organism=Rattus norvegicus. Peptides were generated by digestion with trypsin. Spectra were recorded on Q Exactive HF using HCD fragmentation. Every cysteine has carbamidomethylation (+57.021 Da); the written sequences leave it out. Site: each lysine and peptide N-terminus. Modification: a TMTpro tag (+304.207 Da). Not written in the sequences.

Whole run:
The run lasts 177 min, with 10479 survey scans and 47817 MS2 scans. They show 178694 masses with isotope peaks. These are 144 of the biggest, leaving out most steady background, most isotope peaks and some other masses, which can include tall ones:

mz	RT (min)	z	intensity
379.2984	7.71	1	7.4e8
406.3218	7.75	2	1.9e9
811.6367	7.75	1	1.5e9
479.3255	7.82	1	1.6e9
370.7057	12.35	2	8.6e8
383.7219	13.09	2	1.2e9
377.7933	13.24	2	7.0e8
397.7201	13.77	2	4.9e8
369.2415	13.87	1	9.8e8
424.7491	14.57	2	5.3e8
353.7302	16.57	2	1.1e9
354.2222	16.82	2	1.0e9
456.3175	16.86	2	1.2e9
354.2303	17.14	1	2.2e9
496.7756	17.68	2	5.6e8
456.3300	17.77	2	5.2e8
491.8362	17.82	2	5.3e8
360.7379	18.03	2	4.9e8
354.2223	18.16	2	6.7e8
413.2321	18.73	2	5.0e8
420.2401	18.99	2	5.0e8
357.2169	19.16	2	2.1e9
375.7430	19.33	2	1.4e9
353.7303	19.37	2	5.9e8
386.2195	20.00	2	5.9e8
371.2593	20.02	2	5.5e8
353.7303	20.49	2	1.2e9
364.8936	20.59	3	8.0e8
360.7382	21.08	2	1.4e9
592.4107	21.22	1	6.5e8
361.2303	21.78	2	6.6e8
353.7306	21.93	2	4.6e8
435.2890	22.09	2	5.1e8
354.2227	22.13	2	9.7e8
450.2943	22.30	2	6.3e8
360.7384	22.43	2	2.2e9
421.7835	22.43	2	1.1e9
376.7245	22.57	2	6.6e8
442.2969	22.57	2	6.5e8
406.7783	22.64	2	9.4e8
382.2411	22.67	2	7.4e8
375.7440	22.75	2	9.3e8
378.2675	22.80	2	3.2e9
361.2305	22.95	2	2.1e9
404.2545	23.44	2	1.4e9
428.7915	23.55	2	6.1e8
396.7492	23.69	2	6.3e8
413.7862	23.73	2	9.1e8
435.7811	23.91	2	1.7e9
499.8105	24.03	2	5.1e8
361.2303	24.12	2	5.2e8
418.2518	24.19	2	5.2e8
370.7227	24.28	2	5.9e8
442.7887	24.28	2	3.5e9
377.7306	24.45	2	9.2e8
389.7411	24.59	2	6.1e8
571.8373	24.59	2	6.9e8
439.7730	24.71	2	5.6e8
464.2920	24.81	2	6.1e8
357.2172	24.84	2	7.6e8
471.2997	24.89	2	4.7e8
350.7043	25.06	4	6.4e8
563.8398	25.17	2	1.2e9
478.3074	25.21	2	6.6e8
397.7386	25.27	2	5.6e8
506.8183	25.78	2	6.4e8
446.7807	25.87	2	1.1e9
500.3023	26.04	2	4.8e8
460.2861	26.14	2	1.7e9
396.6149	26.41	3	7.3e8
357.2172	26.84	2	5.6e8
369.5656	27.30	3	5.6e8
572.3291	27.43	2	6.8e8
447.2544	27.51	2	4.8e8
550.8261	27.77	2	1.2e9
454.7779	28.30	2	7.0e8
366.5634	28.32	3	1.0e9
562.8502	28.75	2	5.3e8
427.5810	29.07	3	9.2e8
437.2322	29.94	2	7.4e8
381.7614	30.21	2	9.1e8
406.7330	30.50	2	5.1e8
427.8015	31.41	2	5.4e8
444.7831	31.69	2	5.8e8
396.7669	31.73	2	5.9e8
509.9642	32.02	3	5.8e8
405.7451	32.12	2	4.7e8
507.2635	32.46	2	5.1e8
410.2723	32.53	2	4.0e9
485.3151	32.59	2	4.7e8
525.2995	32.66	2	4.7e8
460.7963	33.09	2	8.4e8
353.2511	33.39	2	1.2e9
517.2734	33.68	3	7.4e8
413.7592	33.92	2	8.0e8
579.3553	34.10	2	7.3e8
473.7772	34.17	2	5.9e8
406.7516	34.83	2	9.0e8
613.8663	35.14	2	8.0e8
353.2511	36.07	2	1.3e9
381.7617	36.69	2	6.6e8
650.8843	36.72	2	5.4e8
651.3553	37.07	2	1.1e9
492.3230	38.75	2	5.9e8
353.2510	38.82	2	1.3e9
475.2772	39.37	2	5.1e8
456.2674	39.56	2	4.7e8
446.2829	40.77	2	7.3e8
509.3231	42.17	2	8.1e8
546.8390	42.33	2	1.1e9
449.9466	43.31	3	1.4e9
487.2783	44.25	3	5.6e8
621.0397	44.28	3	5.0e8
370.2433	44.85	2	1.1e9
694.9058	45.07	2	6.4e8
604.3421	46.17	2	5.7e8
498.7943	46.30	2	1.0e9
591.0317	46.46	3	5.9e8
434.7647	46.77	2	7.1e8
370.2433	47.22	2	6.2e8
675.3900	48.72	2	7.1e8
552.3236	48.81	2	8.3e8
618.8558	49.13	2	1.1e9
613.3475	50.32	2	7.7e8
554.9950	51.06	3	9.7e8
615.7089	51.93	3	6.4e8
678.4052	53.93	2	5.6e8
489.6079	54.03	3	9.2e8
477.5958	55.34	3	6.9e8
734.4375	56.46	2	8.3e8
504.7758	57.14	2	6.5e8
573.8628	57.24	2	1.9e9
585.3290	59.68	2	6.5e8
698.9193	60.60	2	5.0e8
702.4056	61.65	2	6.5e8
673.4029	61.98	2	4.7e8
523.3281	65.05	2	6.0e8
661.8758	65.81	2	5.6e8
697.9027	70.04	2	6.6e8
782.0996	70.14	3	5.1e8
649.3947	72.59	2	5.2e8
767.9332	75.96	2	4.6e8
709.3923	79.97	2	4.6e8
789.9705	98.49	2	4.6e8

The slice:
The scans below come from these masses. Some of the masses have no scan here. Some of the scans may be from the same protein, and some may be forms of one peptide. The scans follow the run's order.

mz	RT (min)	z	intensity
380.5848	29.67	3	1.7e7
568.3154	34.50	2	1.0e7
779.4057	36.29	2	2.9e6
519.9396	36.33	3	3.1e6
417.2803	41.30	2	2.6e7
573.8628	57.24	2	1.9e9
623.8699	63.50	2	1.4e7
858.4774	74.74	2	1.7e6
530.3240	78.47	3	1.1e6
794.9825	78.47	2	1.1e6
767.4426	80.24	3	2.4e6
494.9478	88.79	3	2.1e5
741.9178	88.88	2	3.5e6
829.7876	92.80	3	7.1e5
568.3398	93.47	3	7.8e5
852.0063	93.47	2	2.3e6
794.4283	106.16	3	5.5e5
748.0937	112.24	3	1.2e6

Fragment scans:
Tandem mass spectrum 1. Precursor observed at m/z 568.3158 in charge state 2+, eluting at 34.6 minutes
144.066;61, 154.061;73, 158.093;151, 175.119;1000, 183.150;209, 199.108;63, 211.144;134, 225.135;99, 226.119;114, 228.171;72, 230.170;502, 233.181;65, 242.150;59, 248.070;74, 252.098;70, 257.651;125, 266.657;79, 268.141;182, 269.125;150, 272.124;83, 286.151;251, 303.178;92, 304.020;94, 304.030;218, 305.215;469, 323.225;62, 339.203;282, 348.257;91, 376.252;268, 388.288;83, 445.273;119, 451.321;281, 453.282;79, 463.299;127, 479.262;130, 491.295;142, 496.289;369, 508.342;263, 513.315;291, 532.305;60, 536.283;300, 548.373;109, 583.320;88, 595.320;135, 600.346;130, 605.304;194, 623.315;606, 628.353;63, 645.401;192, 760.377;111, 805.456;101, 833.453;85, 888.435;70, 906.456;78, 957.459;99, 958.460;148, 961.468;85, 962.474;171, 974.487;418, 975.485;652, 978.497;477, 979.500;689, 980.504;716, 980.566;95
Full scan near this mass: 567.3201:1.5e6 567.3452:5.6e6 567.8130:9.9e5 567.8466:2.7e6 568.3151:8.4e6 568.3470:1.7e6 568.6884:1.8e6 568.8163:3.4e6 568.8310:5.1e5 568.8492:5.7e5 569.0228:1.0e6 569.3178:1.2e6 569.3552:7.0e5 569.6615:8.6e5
Peak labels:
| m/z | ion |
|---|---|
| 158.093 | y1-NH3 |
| 175.119 | y1 |
| 286.151 | y2-NH3 |
| 303.178 | y2 |
| 305.215 | tag ion |
| 339.203 | internal-PLQ |
| 348.257 | a1 |
| 376.252 | b1 |
| 496.289 | y4-NH3 |
| 513.315 | y4 |
| 536.283 | b2 |
| 583.320 | y5-NH3 |
| 595.320 | a3 |
| 600.346 | y5 |
| 605.304 | b3-H2O |
| 623.315 | b3 |
| 760.377 | y6 |
| 805.456 | a5 |
| 833.453 | b5 |
Best hit: ACSPLQR
Posterior probability: 98%
Runners-up: nothing close

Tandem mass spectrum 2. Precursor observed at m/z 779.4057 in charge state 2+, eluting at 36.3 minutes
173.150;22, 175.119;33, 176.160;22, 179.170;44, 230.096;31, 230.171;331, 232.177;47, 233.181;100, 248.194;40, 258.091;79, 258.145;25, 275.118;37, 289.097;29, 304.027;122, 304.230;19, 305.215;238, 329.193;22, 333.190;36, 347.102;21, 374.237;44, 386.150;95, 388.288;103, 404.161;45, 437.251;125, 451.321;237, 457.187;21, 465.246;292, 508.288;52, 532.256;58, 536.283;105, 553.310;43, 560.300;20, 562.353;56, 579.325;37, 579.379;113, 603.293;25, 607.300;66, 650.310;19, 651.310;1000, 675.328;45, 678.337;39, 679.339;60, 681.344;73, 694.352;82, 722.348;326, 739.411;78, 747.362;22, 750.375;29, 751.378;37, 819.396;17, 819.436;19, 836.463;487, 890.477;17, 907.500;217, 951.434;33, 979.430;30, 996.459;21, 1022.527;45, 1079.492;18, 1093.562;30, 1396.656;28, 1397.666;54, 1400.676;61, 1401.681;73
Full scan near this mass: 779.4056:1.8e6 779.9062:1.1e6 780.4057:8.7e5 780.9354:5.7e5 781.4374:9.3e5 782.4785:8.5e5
Peak labels:
| m/z | ion |
|---|---|
| 230.096 | internal-PC-CO |
| 258.091 | internal-PC |
| 289.097 | internal-CQ |
| 305.215 | tag ion |
| 386.150 | internal-PCQ |
| 437.251 | a1 |
| 451.321 | y1 |
| 457.187 | internal-APCQ |
| 465.246 | b1 |
| 508.288 | a2 |
| 536.283 | b2 |
| 562.353 | y2-NH3 |
| 579.379 | y2 |
| 651.310 | b3 |
| 694.352 | a4 |
| 722.348 | b4 |
| 739.411 | y3 |
| 819.396 | b5 |
| 819.436 | y4-NH3 |
| 836.463 | y4 |
| 890.477 | y5-NH3 |
| 907.500 | y5 |
| 951.434 | a6 |
| 979.430 | b6 |
| 1022.527 | y6 |
| 1093.562 | y7 |
Best hit: CADAPCQK
Posterior probability: 99%
Runners-up: nothing close

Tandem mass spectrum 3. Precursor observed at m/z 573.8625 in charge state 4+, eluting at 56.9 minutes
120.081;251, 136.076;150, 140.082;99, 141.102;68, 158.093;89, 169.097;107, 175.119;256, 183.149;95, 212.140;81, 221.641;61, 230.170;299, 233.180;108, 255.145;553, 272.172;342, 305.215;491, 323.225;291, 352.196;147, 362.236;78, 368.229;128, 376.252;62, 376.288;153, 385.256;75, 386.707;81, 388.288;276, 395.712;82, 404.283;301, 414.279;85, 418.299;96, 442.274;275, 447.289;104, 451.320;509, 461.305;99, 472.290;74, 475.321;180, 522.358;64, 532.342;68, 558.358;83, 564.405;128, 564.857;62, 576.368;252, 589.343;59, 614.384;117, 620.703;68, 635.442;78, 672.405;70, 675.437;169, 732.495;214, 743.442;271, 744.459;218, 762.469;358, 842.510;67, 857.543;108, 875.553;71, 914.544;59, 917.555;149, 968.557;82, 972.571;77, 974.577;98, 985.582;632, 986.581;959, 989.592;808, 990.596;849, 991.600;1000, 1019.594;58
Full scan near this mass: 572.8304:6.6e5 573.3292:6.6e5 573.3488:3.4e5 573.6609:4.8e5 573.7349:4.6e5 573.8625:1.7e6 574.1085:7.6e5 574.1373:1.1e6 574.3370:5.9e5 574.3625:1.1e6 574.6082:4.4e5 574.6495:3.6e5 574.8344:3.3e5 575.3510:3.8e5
Peak labels:
| m/z | ion |
|---|---|
| 120.081 | Imm-F |
| 221.641 | b1++ |
| 305.215 | tag ion |
| 352.196 | b3++ |
| 386.707 | b4-H2O++ |
| 395.712 | b4++ |
| 414.279 | a1 |
| 442.274 | b1 |
| 451.320 | y1 |
| 564.405 | y2 |
| 589.343 | b2 |
| 635.442 | y3 |
| 732.495 | y4 |
| 917.555 | y11-NH3++ |
Best hit: HFNSQKPIPAIK
Posterior probability: 90%
Runners-up: nothing close

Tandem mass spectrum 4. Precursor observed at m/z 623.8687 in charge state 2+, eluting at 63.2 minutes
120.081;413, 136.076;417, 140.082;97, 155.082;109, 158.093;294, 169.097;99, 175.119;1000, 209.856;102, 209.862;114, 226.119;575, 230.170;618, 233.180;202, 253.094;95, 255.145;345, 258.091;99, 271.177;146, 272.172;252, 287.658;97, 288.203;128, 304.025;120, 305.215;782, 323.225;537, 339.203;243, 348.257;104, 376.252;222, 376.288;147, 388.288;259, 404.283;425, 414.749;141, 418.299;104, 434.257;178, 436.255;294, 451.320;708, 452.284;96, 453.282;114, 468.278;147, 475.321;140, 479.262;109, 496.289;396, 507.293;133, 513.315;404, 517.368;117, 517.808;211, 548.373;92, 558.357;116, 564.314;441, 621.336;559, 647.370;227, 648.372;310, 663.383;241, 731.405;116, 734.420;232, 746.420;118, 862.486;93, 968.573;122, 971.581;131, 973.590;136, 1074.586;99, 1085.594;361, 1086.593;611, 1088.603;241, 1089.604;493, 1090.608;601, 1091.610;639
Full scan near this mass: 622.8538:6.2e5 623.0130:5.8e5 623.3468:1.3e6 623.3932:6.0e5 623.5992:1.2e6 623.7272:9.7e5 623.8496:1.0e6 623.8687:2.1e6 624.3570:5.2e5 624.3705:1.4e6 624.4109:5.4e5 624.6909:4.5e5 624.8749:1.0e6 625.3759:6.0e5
Peak labels:
| m/z | ion |
|---|---|
| 158.093 | y1-NH3 |
| 175.119 | y1 |
| 271.177 | y2-NH3 |
| 288.203 | y2 |
| 305.215 | tag ion |
| 339.203 | internal-IPQ |
| 348.257 | a1 |
| 376.252 | b1 |
| 452.284 | internal-IPQI |
| 496.289 | y4-NH3 |
| 507.293 | b2 |
| 513.315 | y4 |
| 621.336 | b3 |
| 734.420 | b4 |
Best hit: AMNIPQIR
Posterior probability: 99%
Runners-up: nothing close

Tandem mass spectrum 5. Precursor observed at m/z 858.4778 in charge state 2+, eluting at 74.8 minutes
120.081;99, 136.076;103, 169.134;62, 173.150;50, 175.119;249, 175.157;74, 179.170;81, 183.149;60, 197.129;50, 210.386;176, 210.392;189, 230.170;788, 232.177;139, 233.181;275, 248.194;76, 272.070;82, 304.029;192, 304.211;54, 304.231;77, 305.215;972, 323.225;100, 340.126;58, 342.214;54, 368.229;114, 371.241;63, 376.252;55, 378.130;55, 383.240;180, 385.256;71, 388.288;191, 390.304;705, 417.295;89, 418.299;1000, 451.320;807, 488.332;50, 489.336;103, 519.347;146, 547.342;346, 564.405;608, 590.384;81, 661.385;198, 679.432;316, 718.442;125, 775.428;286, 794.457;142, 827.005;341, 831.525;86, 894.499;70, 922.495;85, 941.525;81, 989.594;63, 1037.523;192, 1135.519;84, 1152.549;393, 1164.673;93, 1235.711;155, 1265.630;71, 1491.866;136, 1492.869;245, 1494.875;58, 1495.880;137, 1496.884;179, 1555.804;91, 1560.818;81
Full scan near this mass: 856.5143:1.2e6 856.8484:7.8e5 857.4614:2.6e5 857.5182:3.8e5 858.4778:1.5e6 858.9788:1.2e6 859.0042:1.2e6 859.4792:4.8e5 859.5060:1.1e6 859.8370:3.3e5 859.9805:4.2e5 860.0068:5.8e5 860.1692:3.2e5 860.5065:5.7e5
Peak labels:
| m/z | ion |
|---|---|
| 120.081 | Imm-F |
| 305.215 | tag ion |
| 378.130 | internal-FDD |
| 390.304 | a1 |
| 418.299 | b1 |
| 451.320 | y1 |
| 519.347 | a2 |
| 547.342 | b2 |
| 564.405 | y2 |
| 661.385 | b3 |
| 679.432 | y3 |
| 775.428 | b4 |
| 794.457 | y4 |
| 894.499 | a5 |
| 922.495 | b5 |
| 941.525 | y5 |
| 1037.523 | b6 |
| 1135.519 | b7-NH3 |
| 1152.549 | b7 |
| 1265.630 | b8 |
Best hit: LENNFDDIK
Posterior probability: 99%
Runners-up: nothing close

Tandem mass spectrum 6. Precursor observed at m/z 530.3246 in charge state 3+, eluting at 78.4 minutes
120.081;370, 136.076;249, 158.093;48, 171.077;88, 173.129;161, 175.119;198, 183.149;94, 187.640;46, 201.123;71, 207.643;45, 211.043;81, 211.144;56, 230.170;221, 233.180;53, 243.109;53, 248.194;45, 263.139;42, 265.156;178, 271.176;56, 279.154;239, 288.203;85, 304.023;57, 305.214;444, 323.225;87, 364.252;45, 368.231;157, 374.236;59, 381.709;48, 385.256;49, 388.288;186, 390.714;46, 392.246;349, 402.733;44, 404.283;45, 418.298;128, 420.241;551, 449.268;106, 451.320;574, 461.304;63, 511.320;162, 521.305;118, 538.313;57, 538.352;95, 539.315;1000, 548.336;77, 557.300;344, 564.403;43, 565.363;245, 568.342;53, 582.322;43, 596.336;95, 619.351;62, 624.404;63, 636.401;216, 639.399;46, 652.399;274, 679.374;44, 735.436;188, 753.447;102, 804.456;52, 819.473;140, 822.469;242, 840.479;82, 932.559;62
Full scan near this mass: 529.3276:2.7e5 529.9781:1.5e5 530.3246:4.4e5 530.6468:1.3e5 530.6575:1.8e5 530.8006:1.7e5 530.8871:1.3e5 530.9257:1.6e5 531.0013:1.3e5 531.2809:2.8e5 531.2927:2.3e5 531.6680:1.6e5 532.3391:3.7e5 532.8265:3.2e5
Peak labels:
| m/z | ion |
|---|---|
| 120.081 | Imm-F |
| 173.129 | internal-SI-CO |
| 201.123 | internal-SI |
| 305.214 | tag ion |
| 364.252 | a1 |
| 392.246 | b1 |
| 451.320 | y1 |
| 511.320 | a2 |
| 521.305 | b2-H2O |
| 539.315 | b2 |
| 548.336 | y2-NH3 |
| 565.363 | y2 |
| 624.404 | a3 |
| 636.401 | y3 |
| 652.399 | b3 |
| 735.436 | b4-H2O |
| 753.447 | b4 |
| 822.469 | b5-H2O |
| 840.479 | b5 |
Best hit: SFITSIANK
Posterior probability: 99%
Runners-up: nothing close

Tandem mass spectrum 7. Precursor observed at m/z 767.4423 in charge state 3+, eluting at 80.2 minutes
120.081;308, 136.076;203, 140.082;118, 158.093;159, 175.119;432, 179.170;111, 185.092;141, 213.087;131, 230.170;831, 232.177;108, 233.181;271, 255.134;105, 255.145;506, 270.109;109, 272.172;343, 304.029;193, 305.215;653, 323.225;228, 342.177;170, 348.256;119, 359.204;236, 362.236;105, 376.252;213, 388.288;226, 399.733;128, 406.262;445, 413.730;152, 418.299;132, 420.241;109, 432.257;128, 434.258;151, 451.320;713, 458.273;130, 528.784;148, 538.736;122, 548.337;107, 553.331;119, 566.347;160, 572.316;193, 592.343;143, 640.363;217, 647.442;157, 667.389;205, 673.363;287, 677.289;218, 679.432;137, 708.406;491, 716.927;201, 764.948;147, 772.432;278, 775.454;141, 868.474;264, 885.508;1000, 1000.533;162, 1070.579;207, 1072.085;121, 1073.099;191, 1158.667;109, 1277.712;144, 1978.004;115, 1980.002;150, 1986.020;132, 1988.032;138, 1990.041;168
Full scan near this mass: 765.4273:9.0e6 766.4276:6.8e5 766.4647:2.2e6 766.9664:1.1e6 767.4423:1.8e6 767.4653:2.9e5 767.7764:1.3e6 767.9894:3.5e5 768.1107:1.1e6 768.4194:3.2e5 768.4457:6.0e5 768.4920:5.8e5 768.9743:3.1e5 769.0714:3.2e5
Peak labels:
| m/z | ion |
|---|---|
| 120.081 | Imm-F |
| 158.093 | y1-NH3 |
| 175.119 | y1 |
| 185.092 | internal-SP |
| 255.145 | y2-NH3 |
| 272.172 | y2 |
| 305.215 | tag ion |
| 342.177 | y3-NH3 |
| 359.204 | y3 |
| 406.262 | b1 |
| 434.258 | y8-H2O++ |
| 458.273 | y4 |
| 548.337 | internal-DK |
| 553.331 | b2 |
| 572.316 | y5 |
| 640.363 | b3 |
| 673.363 | y6 |
| 708.406 | b7++ |
| 716.927 | y10++ |
| 764.948 | b8++ |
| 772.432 | y7 |
| 868.474 | b5 |
| 885.508 | y8 |
Best hit: TFSLDKDIVTNVSPR
Posterior probability: 99%
Runners-up: nothing close

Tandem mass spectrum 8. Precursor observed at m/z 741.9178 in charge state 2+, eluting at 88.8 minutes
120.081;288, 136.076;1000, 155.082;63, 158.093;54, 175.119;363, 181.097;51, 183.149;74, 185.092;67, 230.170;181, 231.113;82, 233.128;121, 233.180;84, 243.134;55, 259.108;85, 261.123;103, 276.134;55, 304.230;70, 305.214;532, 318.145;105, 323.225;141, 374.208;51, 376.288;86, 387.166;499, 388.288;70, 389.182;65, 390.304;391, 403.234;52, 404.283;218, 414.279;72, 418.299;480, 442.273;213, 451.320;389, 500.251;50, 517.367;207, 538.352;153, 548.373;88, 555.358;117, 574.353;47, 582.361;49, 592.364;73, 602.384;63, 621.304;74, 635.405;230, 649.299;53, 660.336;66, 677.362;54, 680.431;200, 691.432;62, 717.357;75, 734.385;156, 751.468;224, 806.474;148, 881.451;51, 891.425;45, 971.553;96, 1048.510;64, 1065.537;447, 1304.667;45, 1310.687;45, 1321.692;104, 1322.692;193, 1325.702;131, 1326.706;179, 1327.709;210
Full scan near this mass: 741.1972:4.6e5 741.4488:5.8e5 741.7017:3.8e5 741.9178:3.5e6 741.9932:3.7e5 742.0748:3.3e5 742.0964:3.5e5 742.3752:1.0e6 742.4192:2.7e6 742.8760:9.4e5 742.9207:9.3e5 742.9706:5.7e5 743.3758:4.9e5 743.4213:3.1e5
Peak labels:
| m/z | ion |
|---|---|
| 120.081 | Imm-F |
| 136.076 | Imm-Y |
| 158.093 | y1-NH3 |
| 175.119 | y1 |
| 305.214 | tag ion |
| 318.145 | internal-GPY |
| 374.208 | internal-PYL |
| 389.182 | internal-PSFG |
| 390.304 | a1 |
| 418.299 | b1 |
| 602.384 | b3 |
| 649.299 | internal-PSFGPY |
| 660.336 | y5-NH3 |
| 677.362 | y5 |
| 717.357 | y6-NH3 |
| 734.385 | y6 |
| 806.474 | b5 |
| 881.451 | y7 |
| 1048.510 | y9-NH3 |
| 1065.537 | y9 |
Best hit: LPSFGPYLER
Posterior probability: 99%
Runners-up: nothing close

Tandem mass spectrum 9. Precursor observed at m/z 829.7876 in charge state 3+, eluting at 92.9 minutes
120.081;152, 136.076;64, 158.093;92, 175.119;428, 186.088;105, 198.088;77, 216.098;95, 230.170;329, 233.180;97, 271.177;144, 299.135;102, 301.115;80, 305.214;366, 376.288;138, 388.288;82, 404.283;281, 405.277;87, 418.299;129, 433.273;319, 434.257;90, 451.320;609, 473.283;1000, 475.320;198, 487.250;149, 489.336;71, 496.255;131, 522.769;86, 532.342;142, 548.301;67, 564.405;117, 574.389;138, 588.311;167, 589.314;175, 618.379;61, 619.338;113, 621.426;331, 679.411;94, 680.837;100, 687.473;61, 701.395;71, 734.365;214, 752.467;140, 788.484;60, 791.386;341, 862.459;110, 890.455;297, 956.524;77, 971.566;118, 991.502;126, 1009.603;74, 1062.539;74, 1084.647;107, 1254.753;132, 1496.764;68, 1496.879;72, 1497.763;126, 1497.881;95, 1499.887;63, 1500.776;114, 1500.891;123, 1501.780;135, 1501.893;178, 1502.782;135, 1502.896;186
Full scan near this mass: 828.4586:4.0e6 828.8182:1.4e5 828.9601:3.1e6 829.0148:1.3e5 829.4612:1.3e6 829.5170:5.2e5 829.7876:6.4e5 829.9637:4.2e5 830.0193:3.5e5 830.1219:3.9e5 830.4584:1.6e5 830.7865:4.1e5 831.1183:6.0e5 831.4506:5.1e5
Peak labels:
| m/z | ion |
|---|---|
| 186.088 | internal-GGA |
| 301.115 | internal-GGAD |
| 305.214 | tag ion |
| 434.257 | b1 |
| 451.320 | y1 |
| 548.301 | b3 |
| 564.405 | y2 |
| 619.338 | b4 |
| 621.426 | y3 |
| 734.365 | b5 |
| 752.467 | y4 |
| 791.386 | b6 |
| 862.459 | a7 |
| 890.455 | b7 |
| 991.502 | b8 |
| 1009.603 | y7 |
| 1062.539 | b9 |
Best hit: EGGADGVTATNTVSGLMGLK isolated at M+1
Posterior probability: 99%
Runners-up: nothing close

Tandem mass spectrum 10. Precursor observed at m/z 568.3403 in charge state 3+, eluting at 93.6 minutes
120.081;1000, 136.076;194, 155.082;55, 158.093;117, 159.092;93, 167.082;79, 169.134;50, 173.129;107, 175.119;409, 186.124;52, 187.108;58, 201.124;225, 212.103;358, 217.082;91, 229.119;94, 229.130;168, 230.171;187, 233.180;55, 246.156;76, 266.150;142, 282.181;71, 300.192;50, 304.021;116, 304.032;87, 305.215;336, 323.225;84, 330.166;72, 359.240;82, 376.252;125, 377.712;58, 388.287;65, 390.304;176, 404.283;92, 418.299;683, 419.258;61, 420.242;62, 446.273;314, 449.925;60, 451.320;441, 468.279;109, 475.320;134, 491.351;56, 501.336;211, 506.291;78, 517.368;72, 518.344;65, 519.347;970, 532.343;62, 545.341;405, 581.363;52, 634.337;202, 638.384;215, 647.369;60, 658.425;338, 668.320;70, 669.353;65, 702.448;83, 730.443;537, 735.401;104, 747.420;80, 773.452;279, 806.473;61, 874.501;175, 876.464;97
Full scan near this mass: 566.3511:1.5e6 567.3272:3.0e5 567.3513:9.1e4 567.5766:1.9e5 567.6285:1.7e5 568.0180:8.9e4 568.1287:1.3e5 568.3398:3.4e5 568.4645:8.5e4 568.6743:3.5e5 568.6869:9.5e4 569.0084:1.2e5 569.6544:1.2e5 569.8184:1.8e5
Peak labels:
| m/z | ion |
|---|---|
| 158.093 | y1-NH3 |
| 173.129 | internal-VT-CO |
| 175.119 | y1 |
| 187.108 | internal-VS |
| 201.124 | internal-VT |
| 212.103 | internal-PN |
| 217.082 | internal-TD |
| 229.119 | internal-DI |
| 229.130 | y2-NH3 |
| 246.156 | y2 |
| 282.181 | internal-IVS-H2O |
| 300.192 | internal-IVS |
| 305.215 | tag ion |
| 330.166 | internal-TDI |
| 359.240 | y3 |
| 390.304 | a1 |
| 418.299 | b1 |
| 446.273 | y4 |
| 491.351 | a2 |
| 501.336 | b2-H2O |
| 519.347 | b2 |
| 545.341 | y5 |
| 658.425 | y6 |
| 702.448 | a4 |
| 730.443 | b4 |
| 773.452 | y7 |
| 874.501 | y8 |
Best hit: LTPNVTDIVSIAR
Posterior probability: 99%
Runners-up: nothing close

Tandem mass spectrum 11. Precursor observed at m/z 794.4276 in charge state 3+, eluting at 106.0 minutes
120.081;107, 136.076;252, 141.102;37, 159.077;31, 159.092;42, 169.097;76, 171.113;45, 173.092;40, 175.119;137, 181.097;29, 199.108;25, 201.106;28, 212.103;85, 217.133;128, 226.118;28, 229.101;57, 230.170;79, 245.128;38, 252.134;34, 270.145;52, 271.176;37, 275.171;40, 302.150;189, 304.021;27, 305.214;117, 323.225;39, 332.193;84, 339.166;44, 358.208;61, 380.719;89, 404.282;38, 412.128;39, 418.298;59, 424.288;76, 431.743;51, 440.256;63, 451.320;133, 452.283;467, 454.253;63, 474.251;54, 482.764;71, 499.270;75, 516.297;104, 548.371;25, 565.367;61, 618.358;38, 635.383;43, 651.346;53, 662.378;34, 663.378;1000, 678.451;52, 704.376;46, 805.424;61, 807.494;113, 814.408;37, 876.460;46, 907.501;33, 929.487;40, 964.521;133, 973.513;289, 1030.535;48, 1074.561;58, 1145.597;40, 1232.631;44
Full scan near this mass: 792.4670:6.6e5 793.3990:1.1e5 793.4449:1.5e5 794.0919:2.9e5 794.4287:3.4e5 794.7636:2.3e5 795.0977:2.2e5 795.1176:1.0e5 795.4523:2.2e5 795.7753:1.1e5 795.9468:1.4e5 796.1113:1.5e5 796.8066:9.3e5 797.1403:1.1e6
Peak labels:
| m/z | ion |
|---|---|
| 120.081 | Imm-F |
| 141.102 | internal-PA-CO |
| 159.077 | internal-AS |
| 169.097 | internal-PA |
| 171.113 | internal-GL |
| 173.092 | internal-AT |
| 175.119 | y1 |
| 181.097 | internal-TP-H2O |
| 199.108 | internal-TP |
| 201.106 | internal-PM-CO |
| 212.103 | internal-PN |
| 217.133 | internal-PF-CO |
| 229.101 | internal-PM |
| 245.128 | internal-PF |
| 252.134 | internal-ATP-H2O |
| 270.145 | internal-ATP |
| 271.176 | y2-NH3 |
| 302.150 | internal-PFG |
| 305.214 | tag ion |
| 424.288 | a1 |
| 452.283 | b1 |
| 499.270 | y4-NH3 |
| 516.297 | y4 |
| 635.383 | a3 |
| 663.378 | b3 |
| 704.376 | y6 |
| 805.424 | y7 |
| 876.460 | y8 |
| 907.501 | b5 |
| 964.521 | b6 |
| 973.513 | y9 |
| 1074.561 | y10 |
| 1145.597 | y11 |
| 1232.631 | y12 |
Best hit: FPNPFGLASATPATSTPMIR isolated at M+1
Posterior probability: 99%
Runners-up: nothing close

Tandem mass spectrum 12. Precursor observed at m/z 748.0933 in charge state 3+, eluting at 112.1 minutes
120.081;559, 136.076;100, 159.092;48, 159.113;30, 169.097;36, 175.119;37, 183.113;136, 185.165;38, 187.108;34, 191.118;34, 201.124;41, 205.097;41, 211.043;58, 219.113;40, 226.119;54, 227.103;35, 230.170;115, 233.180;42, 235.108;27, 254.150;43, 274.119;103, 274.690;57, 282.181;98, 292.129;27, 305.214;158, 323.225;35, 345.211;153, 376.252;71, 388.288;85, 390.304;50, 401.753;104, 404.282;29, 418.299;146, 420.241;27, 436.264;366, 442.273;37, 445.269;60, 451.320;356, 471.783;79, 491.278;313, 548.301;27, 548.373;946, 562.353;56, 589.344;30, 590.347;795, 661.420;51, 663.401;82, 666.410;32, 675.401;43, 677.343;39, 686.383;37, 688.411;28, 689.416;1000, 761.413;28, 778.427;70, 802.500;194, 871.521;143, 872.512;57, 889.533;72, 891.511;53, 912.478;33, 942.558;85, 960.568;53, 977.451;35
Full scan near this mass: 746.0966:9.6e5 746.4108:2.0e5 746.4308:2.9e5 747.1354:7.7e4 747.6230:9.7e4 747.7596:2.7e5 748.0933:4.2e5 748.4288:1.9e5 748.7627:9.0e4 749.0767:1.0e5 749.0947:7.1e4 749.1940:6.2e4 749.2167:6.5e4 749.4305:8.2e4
Peak labels:
| m/z | ion |
|---|---|
| 120.081 | Imm-F |
| 159.113 | internal-SV-CO |
| 169.097 | internal-SV-H2O |
| 183.113 | internal-IS-H2O |
| 187.108 | internal-SV |
| 191.118 | internal-AF-CO |
| 201.124 | internal-IS |
| 205.097 | internal-FG |
| 219.113 | internal-AF |
| 274.119 | internal-FGS-H2O |
| 274.690 | y2++ |
| 292.129 | internal-FGS |
| 305.214 | tag ion |
| 376.252 | b1 |
| 451.320 | y1 |
| 491.278 | b2 |
| 548.373 | y2 |
| 562.353 | a3 |
| 590.347 | b3 |
| 661.420 | a4 |
| 663.401 | y3 |
| 689.416 | b4 |
| 778.427 | y4 |
| 802.500 | b5 |
| 871.521 | b6-H2O |
| 889.533 | b6 |
| 891.511 | y5 |
| 942.558 | b7-H2O |
| 960.568 | b7 |
Best hit: ADVVISAFGSVLDDPK isolated at M+1
Posterior probability: 99%
Runners-up: nothing close

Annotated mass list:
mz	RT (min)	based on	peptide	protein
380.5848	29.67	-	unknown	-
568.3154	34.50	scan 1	ACSPLQR	Dpyd
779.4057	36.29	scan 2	CADAPCQK	Dpyd
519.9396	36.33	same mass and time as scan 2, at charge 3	CADAPCQK	Dpyd
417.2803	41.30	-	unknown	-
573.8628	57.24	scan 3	HFNSQKPIPAIK	Dpyd
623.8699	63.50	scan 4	AMNIPQIR	Dpyd
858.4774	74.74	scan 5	LENNFDDIK	Dpyd
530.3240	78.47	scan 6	SFITSIANK	Dpyd
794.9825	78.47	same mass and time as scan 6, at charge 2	SFITSIANK	Dpyd
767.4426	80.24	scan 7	TFSLDKDIVTNVSPR	Dpyd
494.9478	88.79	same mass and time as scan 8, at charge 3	LPSFGPYLER	Dpyd
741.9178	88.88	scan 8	LPSFGPYLER	Dpyd
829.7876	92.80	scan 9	EGGADGVTATNTVSGLMGLK isolated at M+1	Dpyd
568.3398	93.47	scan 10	LTPNVTDIVSIAR	Dpyd
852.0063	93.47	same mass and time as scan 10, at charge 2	LTPNVTDIVSIAR	Dpyd
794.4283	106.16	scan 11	FPNPFGLASATPATSTPMIR isolated at M+1	Dpyd
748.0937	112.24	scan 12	ADVVISAFGSVLDDPK isolated at M+1	a variant or close relative of Dpyd

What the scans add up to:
- Scans 1, 2, 3, 4, 5, 6, 7, 8, 9, 10, 11 and 12: 12 peptides of Dihydropyrimidine dehydrogenase [NADP(+)] (Dpyd, O89000) or of its close relatives.